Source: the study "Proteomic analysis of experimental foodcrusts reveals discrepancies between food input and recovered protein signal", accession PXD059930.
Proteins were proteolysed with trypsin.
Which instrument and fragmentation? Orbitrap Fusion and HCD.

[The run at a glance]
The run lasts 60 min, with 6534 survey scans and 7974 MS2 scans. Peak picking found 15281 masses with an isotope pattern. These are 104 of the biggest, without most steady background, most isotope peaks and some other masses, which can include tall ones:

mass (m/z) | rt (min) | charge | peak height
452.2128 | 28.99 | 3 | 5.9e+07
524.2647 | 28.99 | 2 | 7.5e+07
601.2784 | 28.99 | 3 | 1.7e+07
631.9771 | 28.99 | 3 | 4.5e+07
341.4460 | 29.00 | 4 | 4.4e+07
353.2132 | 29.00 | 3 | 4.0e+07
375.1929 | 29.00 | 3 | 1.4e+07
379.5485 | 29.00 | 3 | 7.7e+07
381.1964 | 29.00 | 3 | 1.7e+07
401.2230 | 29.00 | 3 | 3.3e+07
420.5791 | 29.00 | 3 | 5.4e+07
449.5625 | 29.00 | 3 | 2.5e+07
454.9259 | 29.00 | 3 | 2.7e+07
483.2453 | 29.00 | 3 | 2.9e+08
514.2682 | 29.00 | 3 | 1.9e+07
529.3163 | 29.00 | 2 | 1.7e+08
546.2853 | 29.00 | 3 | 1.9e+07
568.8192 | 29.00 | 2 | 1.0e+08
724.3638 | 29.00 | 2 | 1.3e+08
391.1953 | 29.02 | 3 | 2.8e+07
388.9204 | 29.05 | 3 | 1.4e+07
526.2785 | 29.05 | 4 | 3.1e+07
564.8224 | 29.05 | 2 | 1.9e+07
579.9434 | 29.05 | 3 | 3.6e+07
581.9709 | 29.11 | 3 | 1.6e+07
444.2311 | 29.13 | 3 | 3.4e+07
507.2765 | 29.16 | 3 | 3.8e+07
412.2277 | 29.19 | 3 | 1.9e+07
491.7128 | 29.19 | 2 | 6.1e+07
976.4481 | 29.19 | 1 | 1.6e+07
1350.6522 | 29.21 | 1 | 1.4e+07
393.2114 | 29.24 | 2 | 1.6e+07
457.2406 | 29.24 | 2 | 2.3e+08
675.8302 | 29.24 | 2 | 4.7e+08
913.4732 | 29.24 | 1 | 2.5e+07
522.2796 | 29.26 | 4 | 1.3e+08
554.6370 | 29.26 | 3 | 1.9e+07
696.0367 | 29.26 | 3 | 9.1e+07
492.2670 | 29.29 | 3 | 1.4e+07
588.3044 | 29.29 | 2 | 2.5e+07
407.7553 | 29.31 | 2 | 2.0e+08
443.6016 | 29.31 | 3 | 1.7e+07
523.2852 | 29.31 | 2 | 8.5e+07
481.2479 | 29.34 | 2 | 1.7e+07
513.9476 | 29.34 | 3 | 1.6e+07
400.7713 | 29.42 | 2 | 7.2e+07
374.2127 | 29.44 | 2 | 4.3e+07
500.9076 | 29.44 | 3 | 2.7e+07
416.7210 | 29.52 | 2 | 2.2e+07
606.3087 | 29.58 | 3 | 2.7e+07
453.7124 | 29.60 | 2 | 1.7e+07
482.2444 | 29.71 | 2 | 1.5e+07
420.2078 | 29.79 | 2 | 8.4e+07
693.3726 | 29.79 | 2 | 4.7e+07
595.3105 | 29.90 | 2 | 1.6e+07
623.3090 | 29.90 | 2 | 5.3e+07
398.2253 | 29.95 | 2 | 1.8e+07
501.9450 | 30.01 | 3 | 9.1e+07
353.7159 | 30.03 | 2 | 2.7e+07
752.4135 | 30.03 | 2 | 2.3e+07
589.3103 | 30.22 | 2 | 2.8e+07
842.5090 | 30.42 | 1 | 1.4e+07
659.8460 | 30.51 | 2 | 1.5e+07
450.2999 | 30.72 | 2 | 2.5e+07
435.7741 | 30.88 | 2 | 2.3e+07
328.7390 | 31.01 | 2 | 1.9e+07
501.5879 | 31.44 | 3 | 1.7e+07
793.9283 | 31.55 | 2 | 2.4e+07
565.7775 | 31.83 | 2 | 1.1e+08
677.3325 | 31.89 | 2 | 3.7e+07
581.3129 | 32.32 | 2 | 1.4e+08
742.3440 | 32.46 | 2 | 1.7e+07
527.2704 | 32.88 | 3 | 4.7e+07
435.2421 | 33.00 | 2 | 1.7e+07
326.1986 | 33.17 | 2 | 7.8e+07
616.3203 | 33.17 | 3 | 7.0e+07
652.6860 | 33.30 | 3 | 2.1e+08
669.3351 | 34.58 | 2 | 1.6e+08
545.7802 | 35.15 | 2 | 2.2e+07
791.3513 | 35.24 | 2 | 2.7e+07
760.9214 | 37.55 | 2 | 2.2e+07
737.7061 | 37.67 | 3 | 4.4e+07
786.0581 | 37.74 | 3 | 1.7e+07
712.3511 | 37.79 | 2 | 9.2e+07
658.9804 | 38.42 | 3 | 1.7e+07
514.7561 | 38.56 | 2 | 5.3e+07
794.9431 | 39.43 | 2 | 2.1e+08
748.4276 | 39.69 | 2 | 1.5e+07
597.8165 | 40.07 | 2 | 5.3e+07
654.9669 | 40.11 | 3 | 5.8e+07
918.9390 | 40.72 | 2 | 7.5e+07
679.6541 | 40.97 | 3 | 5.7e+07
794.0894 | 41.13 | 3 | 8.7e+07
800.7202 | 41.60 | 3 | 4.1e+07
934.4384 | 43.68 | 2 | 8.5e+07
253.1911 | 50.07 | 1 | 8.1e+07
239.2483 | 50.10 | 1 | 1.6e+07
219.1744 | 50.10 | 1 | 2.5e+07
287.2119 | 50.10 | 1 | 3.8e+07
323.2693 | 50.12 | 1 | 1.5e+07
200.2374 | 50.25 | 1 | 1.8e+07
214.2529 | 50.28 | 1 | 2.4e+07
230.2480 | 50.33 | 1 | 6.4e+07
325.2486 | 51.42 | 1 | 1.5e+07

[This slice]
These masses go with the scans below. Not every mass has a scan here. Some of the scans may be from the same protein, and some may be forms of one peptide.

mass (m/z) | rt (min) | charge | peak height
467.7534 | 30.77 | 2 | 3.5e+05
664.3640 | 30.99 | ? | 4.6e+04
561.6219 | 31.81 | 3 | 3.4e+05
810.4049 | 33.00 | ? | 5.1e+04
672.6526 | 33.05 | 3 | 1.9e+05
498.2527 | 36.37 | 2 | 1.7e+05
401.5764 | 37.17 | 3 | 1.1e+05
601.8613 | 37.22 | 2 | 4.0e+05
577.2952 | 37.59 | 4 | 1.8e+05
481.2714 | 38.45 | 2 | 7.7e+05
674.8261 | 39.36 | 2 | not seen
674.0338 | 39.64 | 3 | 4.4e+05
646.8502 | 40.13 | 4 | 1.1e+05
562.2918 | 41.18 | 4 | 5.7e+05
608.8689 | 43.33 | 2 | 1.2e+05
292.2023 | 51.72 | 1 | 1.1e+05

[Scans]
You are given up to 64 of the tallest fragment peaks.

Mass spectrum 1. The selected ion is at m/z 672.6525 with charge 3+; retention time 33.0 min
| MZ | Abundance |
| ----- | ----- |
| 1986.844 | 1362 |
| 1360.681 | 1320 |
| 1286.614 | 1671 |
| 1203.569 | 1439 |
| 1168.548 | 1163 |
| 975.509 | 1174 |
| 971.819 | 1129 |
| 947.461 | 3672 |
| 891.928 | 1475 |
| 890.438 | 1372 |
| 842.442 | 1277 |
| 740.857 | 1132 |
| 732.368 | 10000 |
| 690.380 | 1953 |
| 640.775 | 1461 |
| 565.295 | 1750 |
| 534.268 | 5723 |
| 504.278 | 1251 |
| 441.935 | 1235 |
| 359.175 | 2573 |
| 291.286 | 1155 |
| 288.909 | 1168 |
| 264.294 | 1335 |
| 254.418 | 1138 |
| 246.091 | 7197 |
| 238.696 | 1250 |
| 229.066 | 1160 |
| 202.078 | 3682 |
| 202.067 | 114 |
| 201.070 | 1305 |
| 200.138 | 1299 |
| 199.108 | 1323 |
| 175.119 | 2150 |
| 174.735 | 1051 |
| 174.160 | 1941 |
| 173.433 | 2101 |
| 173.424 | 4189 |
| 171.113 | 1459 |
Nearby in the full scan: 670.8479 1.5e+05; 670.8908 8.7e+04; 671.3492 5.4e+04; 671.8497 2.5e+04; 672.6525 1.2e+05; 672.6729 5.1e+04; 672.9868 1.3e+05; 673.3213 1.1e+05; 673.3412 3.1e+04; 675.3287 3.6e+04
Shortlist:
1. MNILGHM[Oxidation]QQGGTPTPFDR: 90%
Explained peaks: int. LG (171.113); y1 (175.119); int. TP (199.108); b2-NH3 (229.066); b2 (246.091); b3 (359.175); y4 (534.268); y6 (732.368); y8 (890.438); y9 (947.461); y11 (1203.569); y12-CH4SO (1286.614)

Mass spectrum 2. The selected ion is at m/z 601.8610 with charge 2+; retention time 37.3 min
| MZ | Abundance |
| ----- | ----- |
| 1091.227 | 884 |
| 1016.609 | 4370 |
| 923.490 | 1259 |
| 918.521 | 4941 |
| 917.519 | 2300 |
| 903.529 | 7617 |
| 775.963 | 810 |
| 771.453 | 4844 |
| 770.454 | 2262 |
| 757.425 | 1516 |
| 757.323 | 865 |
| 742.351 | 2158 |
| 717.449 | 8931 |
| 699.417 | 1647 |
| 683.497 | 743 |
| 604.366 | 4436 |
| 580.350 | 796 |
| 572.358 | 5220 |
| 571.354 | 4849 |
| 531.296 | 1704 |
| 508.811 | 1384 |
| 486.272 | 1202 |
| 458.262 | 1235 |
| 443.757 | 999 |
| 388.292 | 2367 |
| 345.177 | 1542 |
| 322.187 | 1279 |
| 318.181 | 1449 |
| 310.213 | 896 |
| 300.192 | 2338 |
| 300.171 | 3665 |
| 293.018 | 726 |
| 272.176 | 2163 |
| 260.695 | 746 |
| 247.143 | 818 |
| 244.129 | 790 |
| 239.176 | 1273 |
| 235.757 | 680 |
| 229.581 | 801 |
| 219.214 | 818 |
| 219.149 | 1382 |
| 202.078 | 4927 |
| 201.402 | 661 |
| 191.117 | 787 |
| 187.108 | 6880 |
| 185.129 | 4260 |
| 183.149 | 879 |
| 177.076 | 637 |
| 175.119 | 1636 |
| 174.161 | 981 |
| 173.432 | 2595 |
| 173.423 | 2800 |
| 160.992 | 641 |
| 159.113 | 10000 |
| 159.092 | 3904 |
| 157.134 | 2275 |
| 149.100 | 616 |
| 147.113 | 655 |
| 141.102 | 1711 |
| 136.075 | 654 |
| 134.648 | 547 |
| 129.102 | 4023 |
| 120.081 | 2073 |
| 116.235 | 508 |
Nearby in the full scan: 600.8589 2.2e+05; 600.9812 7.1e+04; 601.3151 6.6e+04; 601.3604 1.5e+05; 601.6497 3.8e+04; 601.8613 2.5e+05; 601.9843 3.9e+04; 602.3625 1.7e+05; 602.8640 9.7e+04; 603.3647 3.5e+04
Shortlist:
1. SVLWLTDKLK: 99%
Explained peaks: y1-H2O (129.102); y1 (147.113); imm(W) (159.092); a2 (159.113); b2 (187.108); b3 (300.192); int. TDK (345.177); y3 (388.292); y7-NH3²⁺ (443.757); int. LTDK (458.262); b4 (486.272); y8²⁺ (508.811); y5 (604.366); y6 (717.449); y7 (903.529); y8 (1016.609)

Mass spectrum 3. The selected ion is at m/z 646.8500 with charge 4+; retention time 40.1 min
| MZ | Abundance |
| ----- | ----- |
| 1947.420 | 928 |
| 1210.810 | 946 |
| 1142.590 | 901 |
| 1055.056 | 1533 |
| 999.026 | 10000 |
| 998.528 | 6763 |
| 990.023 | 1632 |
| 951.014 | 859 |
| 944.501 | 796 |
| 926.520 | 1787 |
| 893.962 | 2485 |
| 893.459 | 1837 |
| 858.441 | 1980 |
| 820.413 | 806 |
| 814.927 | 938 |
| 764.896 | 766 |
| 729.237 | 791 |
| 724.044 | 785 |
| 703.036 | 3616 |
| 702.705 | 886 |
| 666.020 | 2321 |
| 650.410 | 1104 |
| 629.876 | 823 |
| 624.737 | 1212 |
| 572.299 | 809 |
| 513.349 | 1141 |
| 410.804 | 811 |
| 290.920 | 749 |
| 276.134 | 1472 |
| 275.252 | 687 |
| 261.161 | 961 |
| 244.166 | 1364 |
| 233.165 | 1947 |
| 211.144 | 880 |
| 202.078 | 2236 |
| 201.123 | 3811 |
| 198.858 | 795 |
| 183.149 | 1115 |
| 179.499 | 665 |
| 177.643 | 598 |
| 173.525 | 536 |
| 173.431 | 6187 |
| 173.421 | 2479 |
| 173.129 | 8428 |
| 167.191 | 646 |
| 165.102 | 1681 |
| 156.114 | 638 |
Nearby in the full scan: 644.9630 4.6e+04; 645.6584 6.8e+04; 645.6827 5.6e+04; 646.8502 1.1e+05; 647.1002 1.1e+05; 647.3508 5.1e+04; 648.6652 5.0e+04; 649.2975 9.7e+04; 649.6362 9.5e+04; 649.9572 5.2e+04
Shortlist:
1. SLIFQPLASLKEDTDFEHRIPK: 90%
Explained peaks: a2 (173.129); b2 (201.123); y2 (244.166); y4 (513.349); y14³⁺ (572.299); y5 (650.410); y17³⁺ (666.020); y15²⁺ (893.459); y15²⁺ M+1 (893.962); y7 (926.520); y17-NH3²⁺ (990.023); y17²⁺ (998.528); y17²⁺ M+1 (999.026); y9 (1142.590)

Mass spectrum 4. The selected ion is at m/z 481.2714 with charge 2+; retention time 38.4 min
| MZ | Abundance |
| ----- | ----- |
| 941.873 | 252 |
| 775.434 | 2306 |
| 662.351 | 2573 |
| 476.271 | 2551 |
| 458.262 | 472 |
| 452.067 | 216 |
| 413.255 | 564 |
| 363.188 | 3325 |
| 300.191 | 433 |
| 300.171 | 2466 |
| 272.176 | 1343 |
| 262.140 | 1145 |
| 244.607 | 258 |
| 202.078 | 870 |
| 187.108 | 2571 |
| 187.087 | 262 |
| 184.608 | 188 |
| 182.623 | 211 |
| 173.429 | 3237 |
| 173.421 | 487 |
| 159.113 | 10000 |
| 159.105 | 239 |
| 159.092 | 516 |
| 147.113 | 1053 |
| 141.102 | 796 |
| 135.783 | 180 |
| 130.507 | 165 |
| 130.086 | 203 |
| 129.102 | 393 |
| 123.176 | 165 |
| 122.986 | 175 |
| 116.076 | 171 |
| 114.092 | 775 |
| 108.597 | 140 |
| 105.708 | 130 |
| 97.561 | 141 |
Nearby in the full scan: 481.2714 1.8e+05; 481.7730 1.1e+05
Compared with scan 2, this peptide measures about 241.18 Da lighter. Recurring here: that scan's b2, b3 and y1. Shifted by that mass: scan 2's y5 to 363.188 (y3 here), y6 to 476.271 (y4 here), y7 to 662.351 (y5 here), y8 to 775.434 (y6 here).
Shortlist:
1. SVLWLTDK: 99%
Explained peaks: y1-H2O (129.102); y1-NH3 (130.086); y1 (147.113); imm(W) (159.092); a2 (159.113); b2 (187.108); y2 (262.140); int. LW-CO (272.176); int. LW (300.171); b3 (300.191); y3 (363.188); int. LWL (413.255); y4-H2O (458.262); y4 (476.271); y5 (662.351); y6 (775.434)

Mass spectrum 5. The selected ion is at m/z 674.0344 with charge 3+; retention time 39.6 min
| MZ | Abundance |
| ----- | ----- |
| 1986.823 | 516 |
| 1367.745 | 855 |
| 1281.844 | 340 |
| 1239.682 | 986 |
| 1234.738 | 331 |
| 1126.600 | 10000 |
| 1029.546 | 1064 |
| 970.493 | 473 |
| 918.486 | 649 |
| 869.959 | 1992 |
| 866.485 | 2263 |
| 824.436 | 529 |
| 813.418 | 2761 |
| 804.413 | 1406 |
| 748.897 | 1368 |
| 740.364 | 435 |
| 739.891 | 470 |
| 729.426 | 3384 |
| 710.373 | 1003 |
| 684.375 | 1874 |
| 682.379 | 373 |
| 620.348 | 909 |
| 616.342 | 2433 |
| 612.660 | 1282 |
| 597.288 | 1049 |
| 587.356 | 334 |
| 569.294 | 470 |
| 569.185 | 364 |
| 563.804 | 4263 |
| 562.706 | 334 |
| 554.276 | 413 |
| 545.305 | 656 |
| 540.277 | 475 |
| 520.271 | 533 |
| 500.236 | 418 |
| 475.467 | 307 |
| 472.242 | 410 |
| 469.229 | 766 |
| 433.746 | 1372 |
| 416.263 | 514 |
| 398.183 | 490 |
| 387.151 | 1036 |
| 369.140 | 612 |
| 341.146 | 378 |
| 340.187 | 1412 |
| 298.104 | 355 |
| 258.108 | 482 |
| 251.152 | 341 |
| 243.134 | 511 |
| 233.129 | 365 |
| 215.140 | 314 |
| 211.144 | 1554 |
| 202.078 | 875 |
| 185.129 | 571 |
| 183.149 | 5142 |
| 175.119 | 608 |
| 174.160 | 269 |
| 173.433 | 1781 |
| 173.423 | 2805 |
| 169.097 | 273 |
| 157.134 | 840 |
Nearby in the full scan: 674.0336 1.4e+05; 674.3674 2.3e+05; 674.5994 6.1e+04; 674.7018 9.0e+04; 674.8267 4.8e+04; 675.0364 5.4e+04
Shortlist:
1. IAPLEEGALPYHLAEIQR: 99%
Explained peaks: a2 (157.134); int. AP (169.097); y1 (175.119); int. PL-CO (183.149); b2 (185.129); int. PL (211.144); int. LE-CO (215.140); int. LE (243.134); int. HL (251.152); int. EGA (258.108); int. PLE (340.187); int. EEGA (387.151); int. PYH (398.183); y3 (416.263); y7²⁺ (433.746); int. PLEE (469.229); y4 (545.305); y9²⁺ (563.804); int. PLEEGA (597.288); y16³⁺ (612.660); y5 (616.342); y10²⁺ (620.348); a7 (682.379); y12²⁺ (684.375); b7 (710.373); y6 (729.426); y13-H2O²⁺ (739.891); y13²⁺ (748.897); y14-H2O²⁺ (804.413); y14²⁺ (813.418); y7 (866.485); y15²⁺ (869.959); y16²⁺ (918.486); y8 (1029.546); y9 (1126.600); y10 (1239.682); y12 (1367.745)

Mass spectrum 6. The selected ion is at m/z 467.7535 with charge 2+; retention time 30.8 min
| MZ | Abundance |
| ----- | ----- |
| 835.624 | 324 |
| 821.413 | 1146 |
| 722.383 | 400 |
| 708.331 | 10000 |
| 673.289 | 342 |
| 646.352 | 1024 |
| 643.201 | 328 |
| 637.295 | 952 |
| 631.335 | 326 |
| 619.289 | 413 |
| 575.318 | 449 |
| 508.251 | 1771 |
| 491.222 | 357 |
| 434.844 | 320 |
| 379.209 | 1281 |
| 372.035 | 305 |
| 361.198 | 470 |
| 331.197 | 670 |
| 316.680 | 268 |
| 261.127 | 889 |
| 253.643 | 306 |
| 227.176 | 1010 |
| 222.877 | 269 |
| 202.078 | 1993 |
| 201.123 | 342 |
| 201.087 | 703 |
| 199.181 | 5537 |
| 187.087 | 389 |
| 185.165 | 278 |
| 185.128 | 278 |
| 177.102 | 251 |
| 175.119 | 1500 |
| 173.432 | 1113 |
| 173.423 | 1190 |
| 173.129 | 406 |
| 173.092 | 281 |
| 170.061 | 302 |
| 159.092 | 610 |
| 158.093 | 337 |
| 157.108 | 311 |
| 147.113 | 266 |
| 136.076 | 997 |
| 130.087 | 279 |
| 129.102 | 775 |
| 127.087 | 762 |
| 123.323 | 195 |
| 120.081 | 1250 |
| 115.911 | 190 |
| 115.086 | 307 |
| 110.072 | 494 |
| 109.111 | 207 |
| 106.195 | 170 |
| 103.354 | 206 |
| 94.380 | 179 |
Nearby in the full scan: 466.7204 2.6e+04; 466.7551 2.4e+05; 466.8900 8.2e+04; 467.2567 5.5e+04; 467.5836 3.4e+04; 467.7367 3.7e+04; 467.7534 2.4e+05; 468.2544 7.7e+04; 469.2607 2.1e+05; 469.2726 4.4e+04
Shortlist:
1. IIAEEGFR: 99%
Explained peaks: imm(F) (120.081); y1-H2O (157.108); y1-NH3 (158.093); int. AE-CO (173.092); y1 (175.119); int. IA (185.128); a2 (199.181); int. AE (201.087); b2 (227.176); y3-H2O (361.198); y3 (379.209); y4-NH3 (491.222); y4 (508.251); y5-H2O (619.289); y5 (637.295); y6 (708.331); y7 (821.413)

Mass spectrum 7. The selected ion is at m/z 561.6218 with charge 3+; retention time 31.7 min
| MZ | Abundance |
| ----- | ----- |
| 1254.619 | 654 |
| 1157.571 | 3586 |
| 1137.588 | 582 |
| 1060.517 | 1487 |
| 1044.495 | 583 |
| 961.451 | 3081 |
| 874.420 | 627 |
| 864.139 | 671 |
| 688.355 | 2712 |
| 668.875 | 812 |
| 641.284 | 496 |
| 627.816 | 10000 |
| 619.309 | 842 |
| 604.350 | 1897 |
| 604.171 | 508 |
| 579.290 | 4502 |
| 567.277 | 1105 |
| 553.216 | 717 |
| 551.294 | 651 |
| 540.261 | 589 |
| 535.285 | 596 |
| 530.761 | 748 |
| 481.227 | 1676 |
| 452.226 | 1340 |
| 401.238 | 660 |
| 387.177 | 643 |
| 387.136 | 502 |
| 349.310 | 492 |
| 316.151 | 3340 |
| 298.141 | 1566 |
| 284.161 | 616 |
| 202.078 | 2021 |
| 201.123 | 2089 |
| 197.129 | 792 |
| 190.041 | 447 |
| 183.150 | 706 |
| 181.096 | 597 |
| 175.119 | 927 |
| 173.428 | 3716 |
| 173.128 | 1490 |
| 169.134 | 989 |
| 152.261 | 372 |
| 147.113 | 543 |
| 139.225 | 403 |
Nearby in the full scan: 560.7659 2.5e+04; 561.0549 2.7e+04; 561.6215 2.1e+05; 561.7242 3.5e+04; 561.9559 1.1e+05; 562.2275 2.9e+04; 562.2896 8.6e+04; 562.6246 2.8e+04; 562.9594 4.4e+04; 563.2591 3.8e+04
Shortlist:
1. ISDLPPVSADHVGGYR: 99%
Explained peaks: int. PV-CO (169.134); a2 (173.128); y1 (175.119); int. PV (197.129); b2 (201.123); int. PVS (284.161); b3-H2O (298.141); b3 (316.151); y4 (452.226); y9²⁺ (481.227); y10²⁺ (530.761); y5 (551.294); int. PPVSAD (567.277); y11²⁺ (579.290); y12-NH3²⁺ (619.309); y12²⁺ (627.816); y6 (688.355); y8 (874.420); y9 (961.451); y10 (1060.517); y11 (1157.571); y12 (1254.619)

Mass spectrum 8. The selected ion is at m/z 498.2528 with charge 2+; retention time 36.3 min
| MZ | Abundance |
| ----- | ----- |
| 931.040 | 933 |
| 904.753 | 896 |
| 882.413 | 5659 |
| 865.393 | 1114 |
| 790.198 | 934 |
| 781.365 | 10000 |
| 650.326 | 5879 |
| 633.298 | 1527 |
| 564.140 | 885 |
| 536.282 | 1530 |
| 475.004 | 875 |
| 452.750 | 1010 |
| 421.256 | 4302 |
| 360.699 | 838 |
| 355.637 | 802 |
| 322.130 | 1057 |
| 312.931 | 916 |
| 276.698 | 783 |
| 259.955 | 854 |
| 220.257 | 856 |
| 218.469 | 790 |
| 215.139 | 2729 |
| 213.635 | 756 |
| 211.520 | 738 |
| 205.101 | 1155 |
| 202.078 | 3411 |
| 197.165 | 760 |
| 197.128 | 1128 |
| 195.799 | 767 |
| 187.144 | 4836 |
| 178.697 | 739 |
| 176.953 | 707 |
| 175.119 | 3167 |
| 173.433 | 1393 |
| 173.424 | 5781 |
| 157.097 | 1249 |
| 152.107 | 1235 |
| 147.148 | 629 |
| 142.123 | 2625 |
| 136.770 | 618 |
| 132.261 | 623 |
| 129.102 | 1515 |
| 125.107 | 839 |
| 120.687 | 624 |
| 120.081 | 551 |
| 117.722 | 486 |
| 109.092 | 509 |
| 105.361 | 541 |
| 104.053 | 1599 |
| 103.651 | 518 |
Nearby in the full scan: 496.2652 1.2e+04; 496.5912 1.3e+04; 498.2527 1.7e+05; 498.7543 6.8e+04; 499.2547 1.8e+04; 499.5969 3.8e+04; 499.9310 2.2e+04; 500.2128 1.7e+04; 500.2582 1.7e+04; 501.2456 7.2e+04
Shortlist:
1. LTMNDFVR: 99%
Explained peaks: imm(M) (104.053); imm(F) (120.081); y1 (175.119); a2 (187.144); b2-H2O (197.128); b2 (215.139); y3 (421.256); y4 (536.282); y5-NH3 (633.298); y5 (650.326); y6 (781.365); y7-NH3 (865.393); y7 (882.413)

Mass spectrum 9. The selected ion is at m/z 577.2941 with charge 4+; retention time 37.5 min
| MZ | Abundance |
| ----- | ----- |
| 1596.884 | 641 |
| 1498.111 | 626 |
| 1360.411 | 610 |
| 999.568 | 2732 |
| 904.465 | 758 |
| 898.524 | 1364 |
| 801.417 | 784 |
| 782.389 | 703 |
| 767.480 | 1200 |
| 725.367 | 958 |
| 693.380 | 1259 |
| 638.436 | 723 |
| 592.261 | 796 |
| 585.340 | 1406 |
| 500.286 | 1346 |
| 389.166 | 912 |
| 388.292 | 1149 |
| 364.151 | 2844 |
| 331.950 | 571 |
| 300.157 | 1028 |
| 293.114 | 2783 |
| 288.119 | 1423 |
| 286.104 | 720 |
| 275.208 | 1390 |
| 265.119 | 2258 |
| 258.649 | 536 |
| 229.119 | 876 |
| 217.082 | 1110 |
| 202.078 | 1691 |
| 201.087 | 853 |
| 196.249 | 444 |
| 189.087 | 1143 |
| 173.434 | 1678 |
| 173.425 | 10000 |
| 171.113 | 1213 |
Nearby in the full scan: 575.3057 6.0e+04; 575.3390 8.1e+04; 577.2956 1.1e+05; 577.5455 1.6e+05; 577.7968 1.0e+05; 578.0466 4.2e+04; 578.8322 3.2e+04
Shortlist:
1. YEAVEIDTSEAVTMEHIIKK: 99%
Explained peaks: int. AV (171.113); int. TS (189.087); int. EA (201.087); int. DT (217.082); int. VE (229.119); a2 (265.119); y2 (275.208); int. SEA (288.119); b2 (293.114); int. EAV (300.157); b3 (364.151); y3 (388.292); int. TSEA (389.166); y8²⁺ (500.286); y10²⁺ (585.340); b5 (592.261); y5 (638.436); y12²⁺ (693.380); y6 (767.480); y14²⁺ (801.417); y7 (898.524); y8 (999.568)

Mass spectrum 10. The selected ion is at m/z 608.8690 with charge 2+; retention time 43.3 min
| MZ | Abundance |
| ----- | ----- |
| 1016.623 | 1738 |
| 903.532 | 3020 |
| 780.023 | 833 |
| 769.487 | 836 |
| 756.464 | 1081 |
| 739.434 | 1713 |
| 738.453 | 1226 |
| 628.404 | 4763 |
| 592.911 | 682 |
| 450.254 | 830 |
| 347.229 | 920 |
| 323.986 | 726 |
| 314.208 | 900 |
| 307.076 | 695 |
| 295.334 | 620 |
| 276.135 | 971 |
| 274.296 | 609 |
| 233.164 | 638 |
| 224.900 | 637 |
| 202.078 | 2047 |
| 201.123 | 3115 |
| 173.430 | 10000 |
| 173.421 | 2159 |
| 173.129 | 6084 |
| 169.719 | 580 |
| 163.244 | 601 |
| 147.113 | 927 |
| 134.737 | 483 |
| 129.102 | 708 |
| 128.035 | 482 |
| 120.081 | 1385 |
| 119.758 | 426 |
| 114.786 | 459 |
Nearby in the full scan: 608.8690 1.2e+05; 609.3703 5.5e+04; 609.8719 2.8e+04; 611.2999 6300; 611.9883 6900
Shortlist:
1. SLIFQPLASLK: 99%
Explained peaks: imm(F) (120.081); y1-H2O (129.102); y1 (147.113); a2 (173.129); b2 (201.123); int. FQ (276.135); b3 (314.208); y3 (347.229); y6 (628.404); y7-H2O (738.453); y7-NH3 (739.434); y7 (756.464); y8 (903.532); y9 (1016.623)

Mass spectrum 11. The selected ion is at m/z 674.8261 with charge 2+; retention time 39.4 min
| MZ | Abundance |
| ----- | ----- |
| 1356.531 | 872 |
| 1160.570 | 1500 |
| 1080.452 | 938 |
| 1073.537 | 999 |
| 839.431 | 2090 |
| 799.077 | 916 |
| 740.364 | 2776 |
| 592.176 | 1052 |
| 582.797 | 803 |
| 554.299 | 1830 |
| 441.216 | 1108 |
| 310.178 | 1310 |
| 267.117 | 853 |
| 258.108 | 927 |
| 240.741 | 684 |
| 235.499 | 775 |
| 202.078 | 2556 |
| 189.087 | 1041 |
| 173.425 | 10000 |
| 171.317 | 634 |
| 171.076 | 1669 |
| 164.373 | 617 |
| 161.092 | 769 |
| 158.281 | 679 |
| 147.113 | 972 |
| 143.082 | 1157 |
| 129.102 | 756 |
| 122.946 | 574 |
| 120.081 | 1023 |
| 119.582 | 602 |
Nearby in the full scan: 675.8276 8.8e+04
Shortlist:
1. STSSFVGELMYK: 99%
Explained peaks: imm(F) (120.081); y1-H2O (129.102); y1 (147.113); a2 (161.092); b2-H2O (171.076); b2 (189.087); b3-H2O (258.108); y2 (310.178); y3 (441.216); y4 (554.299); y6 (740.364); y7 (839.431); y9 (1073.537); y10 (1160.570)

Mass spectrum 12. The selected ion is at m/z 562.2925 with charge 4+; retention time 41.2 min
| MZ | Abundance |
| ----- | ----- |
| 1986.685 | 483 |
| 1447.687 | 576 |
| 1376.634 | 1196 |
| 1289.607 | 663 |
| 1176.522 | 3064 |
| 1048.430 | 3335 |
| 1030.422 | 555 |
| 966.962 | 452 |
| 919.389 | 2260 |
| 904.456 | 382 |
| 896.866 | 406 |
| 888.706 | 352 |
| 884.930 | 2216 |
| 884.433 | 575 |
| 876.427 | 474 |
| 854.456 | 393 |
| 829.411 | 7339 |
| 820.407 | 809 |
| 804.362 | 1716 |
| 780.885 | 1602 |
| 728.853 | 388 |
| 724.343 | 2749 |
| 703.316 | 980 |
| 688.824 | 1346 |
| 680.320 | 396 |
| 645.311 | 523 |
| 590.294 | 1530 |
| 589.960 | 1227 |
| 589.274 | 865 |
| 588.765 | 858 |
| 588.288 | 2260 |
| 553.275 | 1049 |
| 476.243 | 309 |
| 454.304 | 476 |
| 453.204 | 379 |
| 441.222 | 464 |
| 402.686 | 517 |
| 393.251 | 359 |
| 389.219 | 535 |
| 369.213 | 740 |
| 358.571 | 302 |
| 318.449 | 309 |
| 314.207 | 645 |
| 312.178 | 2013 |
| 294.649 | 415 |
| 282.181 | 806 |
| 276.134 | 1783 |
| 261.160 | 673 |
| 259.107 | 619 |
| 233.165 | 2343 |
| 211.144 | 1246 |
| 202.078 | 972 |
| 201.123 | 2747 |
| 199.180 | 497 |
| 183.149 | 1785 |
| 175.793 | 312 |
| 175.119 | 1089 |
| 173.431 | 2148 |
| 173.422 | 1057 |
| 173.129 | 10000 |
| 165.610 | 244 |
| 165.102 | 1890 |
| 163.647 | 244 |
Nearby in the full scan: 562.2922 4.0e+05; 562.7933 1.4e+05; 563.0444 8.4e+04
Relative to scan 3, this peptide measures about 338.23 Da lighter. The peaks in common include scan 3's b2. Moved by the same mass, divided by the ion's charge: scan 3's y4 to 175.119 (y1 here), y5 to 312.178 (y2 here), y7 to 588.288 (y4 here), y9 to 804.362 (y6 here), y15²⁺ to 724.343 (y12²⁺ here).
Shortlist:
1. SLIFQPLASLKEDTDFEHR: 99%
Explained peaks: a2 (173.129); y1 (175.119); int. PL-CO (183.149); b2 (201.123); int. PL (211.144); int. IF-CO (233.165); int. IF (261.160); int. FQ (276.134); int. PLA (282.181); y4²⁺ (294.649); y2 (312.178); b3 (314.207); int. PLAS (369.213); int. IFQ (389.219); y6²⁺ (402.686); y3 (441.222); y14³⁺ (553.275); y4 (588.288); y9²⁺ (588.765); y10²⁺ (645.311); y11-NH3²⁺ (680.320); y11²⁺ (688.824); y5 (703.316); y12²⁺ (724.343); y13²⁺ (780.885); y6 (804.362); y14-H2O²⁺ (820.407); y14²⁺ (829.411); y15-H2O²⁺ (884.433); y15-NH3²⁺ (884.930); y7 (919.389); y16²⁺ (966.962); y8-H2O (1030.422); y8 (1048.430); y9 (1176.522); y10 (1289.607); y11 (1376.634); y12 (1447.687)

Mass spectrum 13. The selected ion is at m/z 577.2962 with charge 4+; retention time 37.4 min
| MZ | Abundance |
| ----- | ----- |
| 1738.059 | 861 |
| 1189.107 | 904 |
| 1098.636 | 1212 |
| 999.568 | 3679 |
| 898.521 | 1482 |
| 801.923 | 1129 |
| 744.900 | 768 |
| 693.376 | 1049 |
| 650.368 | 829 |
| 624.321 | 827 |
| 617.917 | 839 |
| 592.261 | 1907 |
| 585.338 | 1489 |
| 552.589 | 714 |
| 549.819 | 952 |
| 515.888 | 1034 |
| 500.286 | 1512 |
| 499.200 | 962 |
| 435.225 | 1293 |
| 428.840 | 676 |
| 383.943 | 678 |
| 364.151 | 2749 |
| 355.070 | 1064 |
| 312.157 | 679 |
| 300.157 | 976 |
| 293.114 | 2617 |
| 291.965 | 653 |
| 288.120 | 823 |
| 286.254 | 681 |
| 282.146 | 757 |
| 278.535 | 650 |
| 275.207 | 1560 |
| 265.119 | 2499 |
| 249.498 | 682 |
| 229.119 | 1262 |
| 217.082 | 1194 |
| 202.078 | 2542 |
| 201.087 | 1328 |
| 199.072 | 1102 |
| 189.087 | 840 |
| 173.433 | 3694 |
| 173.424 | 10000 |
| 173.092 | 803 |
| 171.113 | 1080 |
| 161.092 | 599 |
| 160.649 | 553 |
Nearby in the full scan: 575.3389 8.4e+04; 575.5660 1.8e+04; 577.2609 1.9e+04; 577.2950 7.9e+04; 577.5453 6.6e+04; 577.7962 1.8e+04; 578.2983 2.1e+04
The same precursor as scan 9 and at about the same time. The peaks in common include scan 9's b3, b5, y2, y7, y8, y8²⁺, y10²⁺ and y12²⁺.
Shortlist:
1. YEAVEIDTSEAVTMEHIIKK: 90%
Explained peaks: a2 (265.119); y2 (275.207); int. EAV-H2O (282.146); int. SEA (288.120); b2 (293.114); int. EAV (300.157); b3 (364.151); int. TMEH (499.200); y8²⁺ (500.286); y9²⁺ (549.819); y10²⁺ (585.338); b5 (592.261); y12²⁺ (693.376); y7 (898.521); y8 (999.568); y9 (1098.636)

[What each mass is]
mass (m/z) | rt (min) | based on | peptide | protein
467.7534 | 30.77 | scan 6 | IIAEEGFR | Calcium-binding mitochondrial carrier protein Aralar1 (A0A1S3NW82)
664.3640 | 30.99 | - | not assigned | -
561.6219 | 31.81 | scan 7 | ISDLPPVSADHVGGYR | Calcium-binding mitochondrial carrier protein Aralar1 (A0A1S3NW82)
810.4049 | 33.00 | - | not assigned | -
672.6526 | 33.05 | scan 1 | MNILGHM[Oxidation]QQGGTPTPFDR | pfkmb
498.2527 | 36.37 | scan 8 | LTMNDFVR | Calcium-binding mitochondrial carrier protein Aralar1 (A0A1S3NW82)
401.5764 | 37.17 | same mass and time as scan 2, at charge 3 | SVLWLTDKLK | pfkmb
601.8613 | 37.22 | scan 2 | SVLWLTDKLK | pfkmb
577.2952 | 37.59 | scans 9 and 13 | YEAVEIDTSEAVTMEHIIKK | pfkmb
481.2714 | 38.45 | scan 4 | SVLWLTDK | pfkmb
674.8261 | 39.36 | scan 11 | STSSFVGELMYK | Calcium-binding mitochondrial carrier protein Aralar1 (A0A1S3NW82)
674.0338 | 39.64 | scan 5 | IAPLEEGALPYHLAEIQR | Calcium-binding mitochondrial carrier protein Aralar1 (A0A1S3NW82)
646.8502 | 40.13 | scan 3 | SLIFQPLASLKEDTDFEHRIPK | pfkmb
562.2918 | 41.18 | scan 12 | SLIFQPLASLKEDTDFEHR | pfkmb
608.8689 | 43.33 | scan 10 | SLIFQPLASLK | pfkmb
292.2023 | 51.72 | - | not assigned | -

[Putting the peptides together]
- Scans 1, 2, 3, 4, 9, 10, 12 and 13: 7 peptides of ATP-dependent 6-phosphofructokinase (pfkmb, A0A1S3LCK1, Salmo salar). These scans cover residues 653-670, 680-689, 714-735 and 752-771 of its 780 residues.
- Scans 5, 6, 7, 8 and 11: 5 peptides of Calcium-binding mitochondrial carrier protein Aralar1 (LOC106581769, A0A1S3NW82, Salmo salar). These scans cover residues 292-309, 360-371, 408-415, 568-575 and 626-641 of its 683 residues.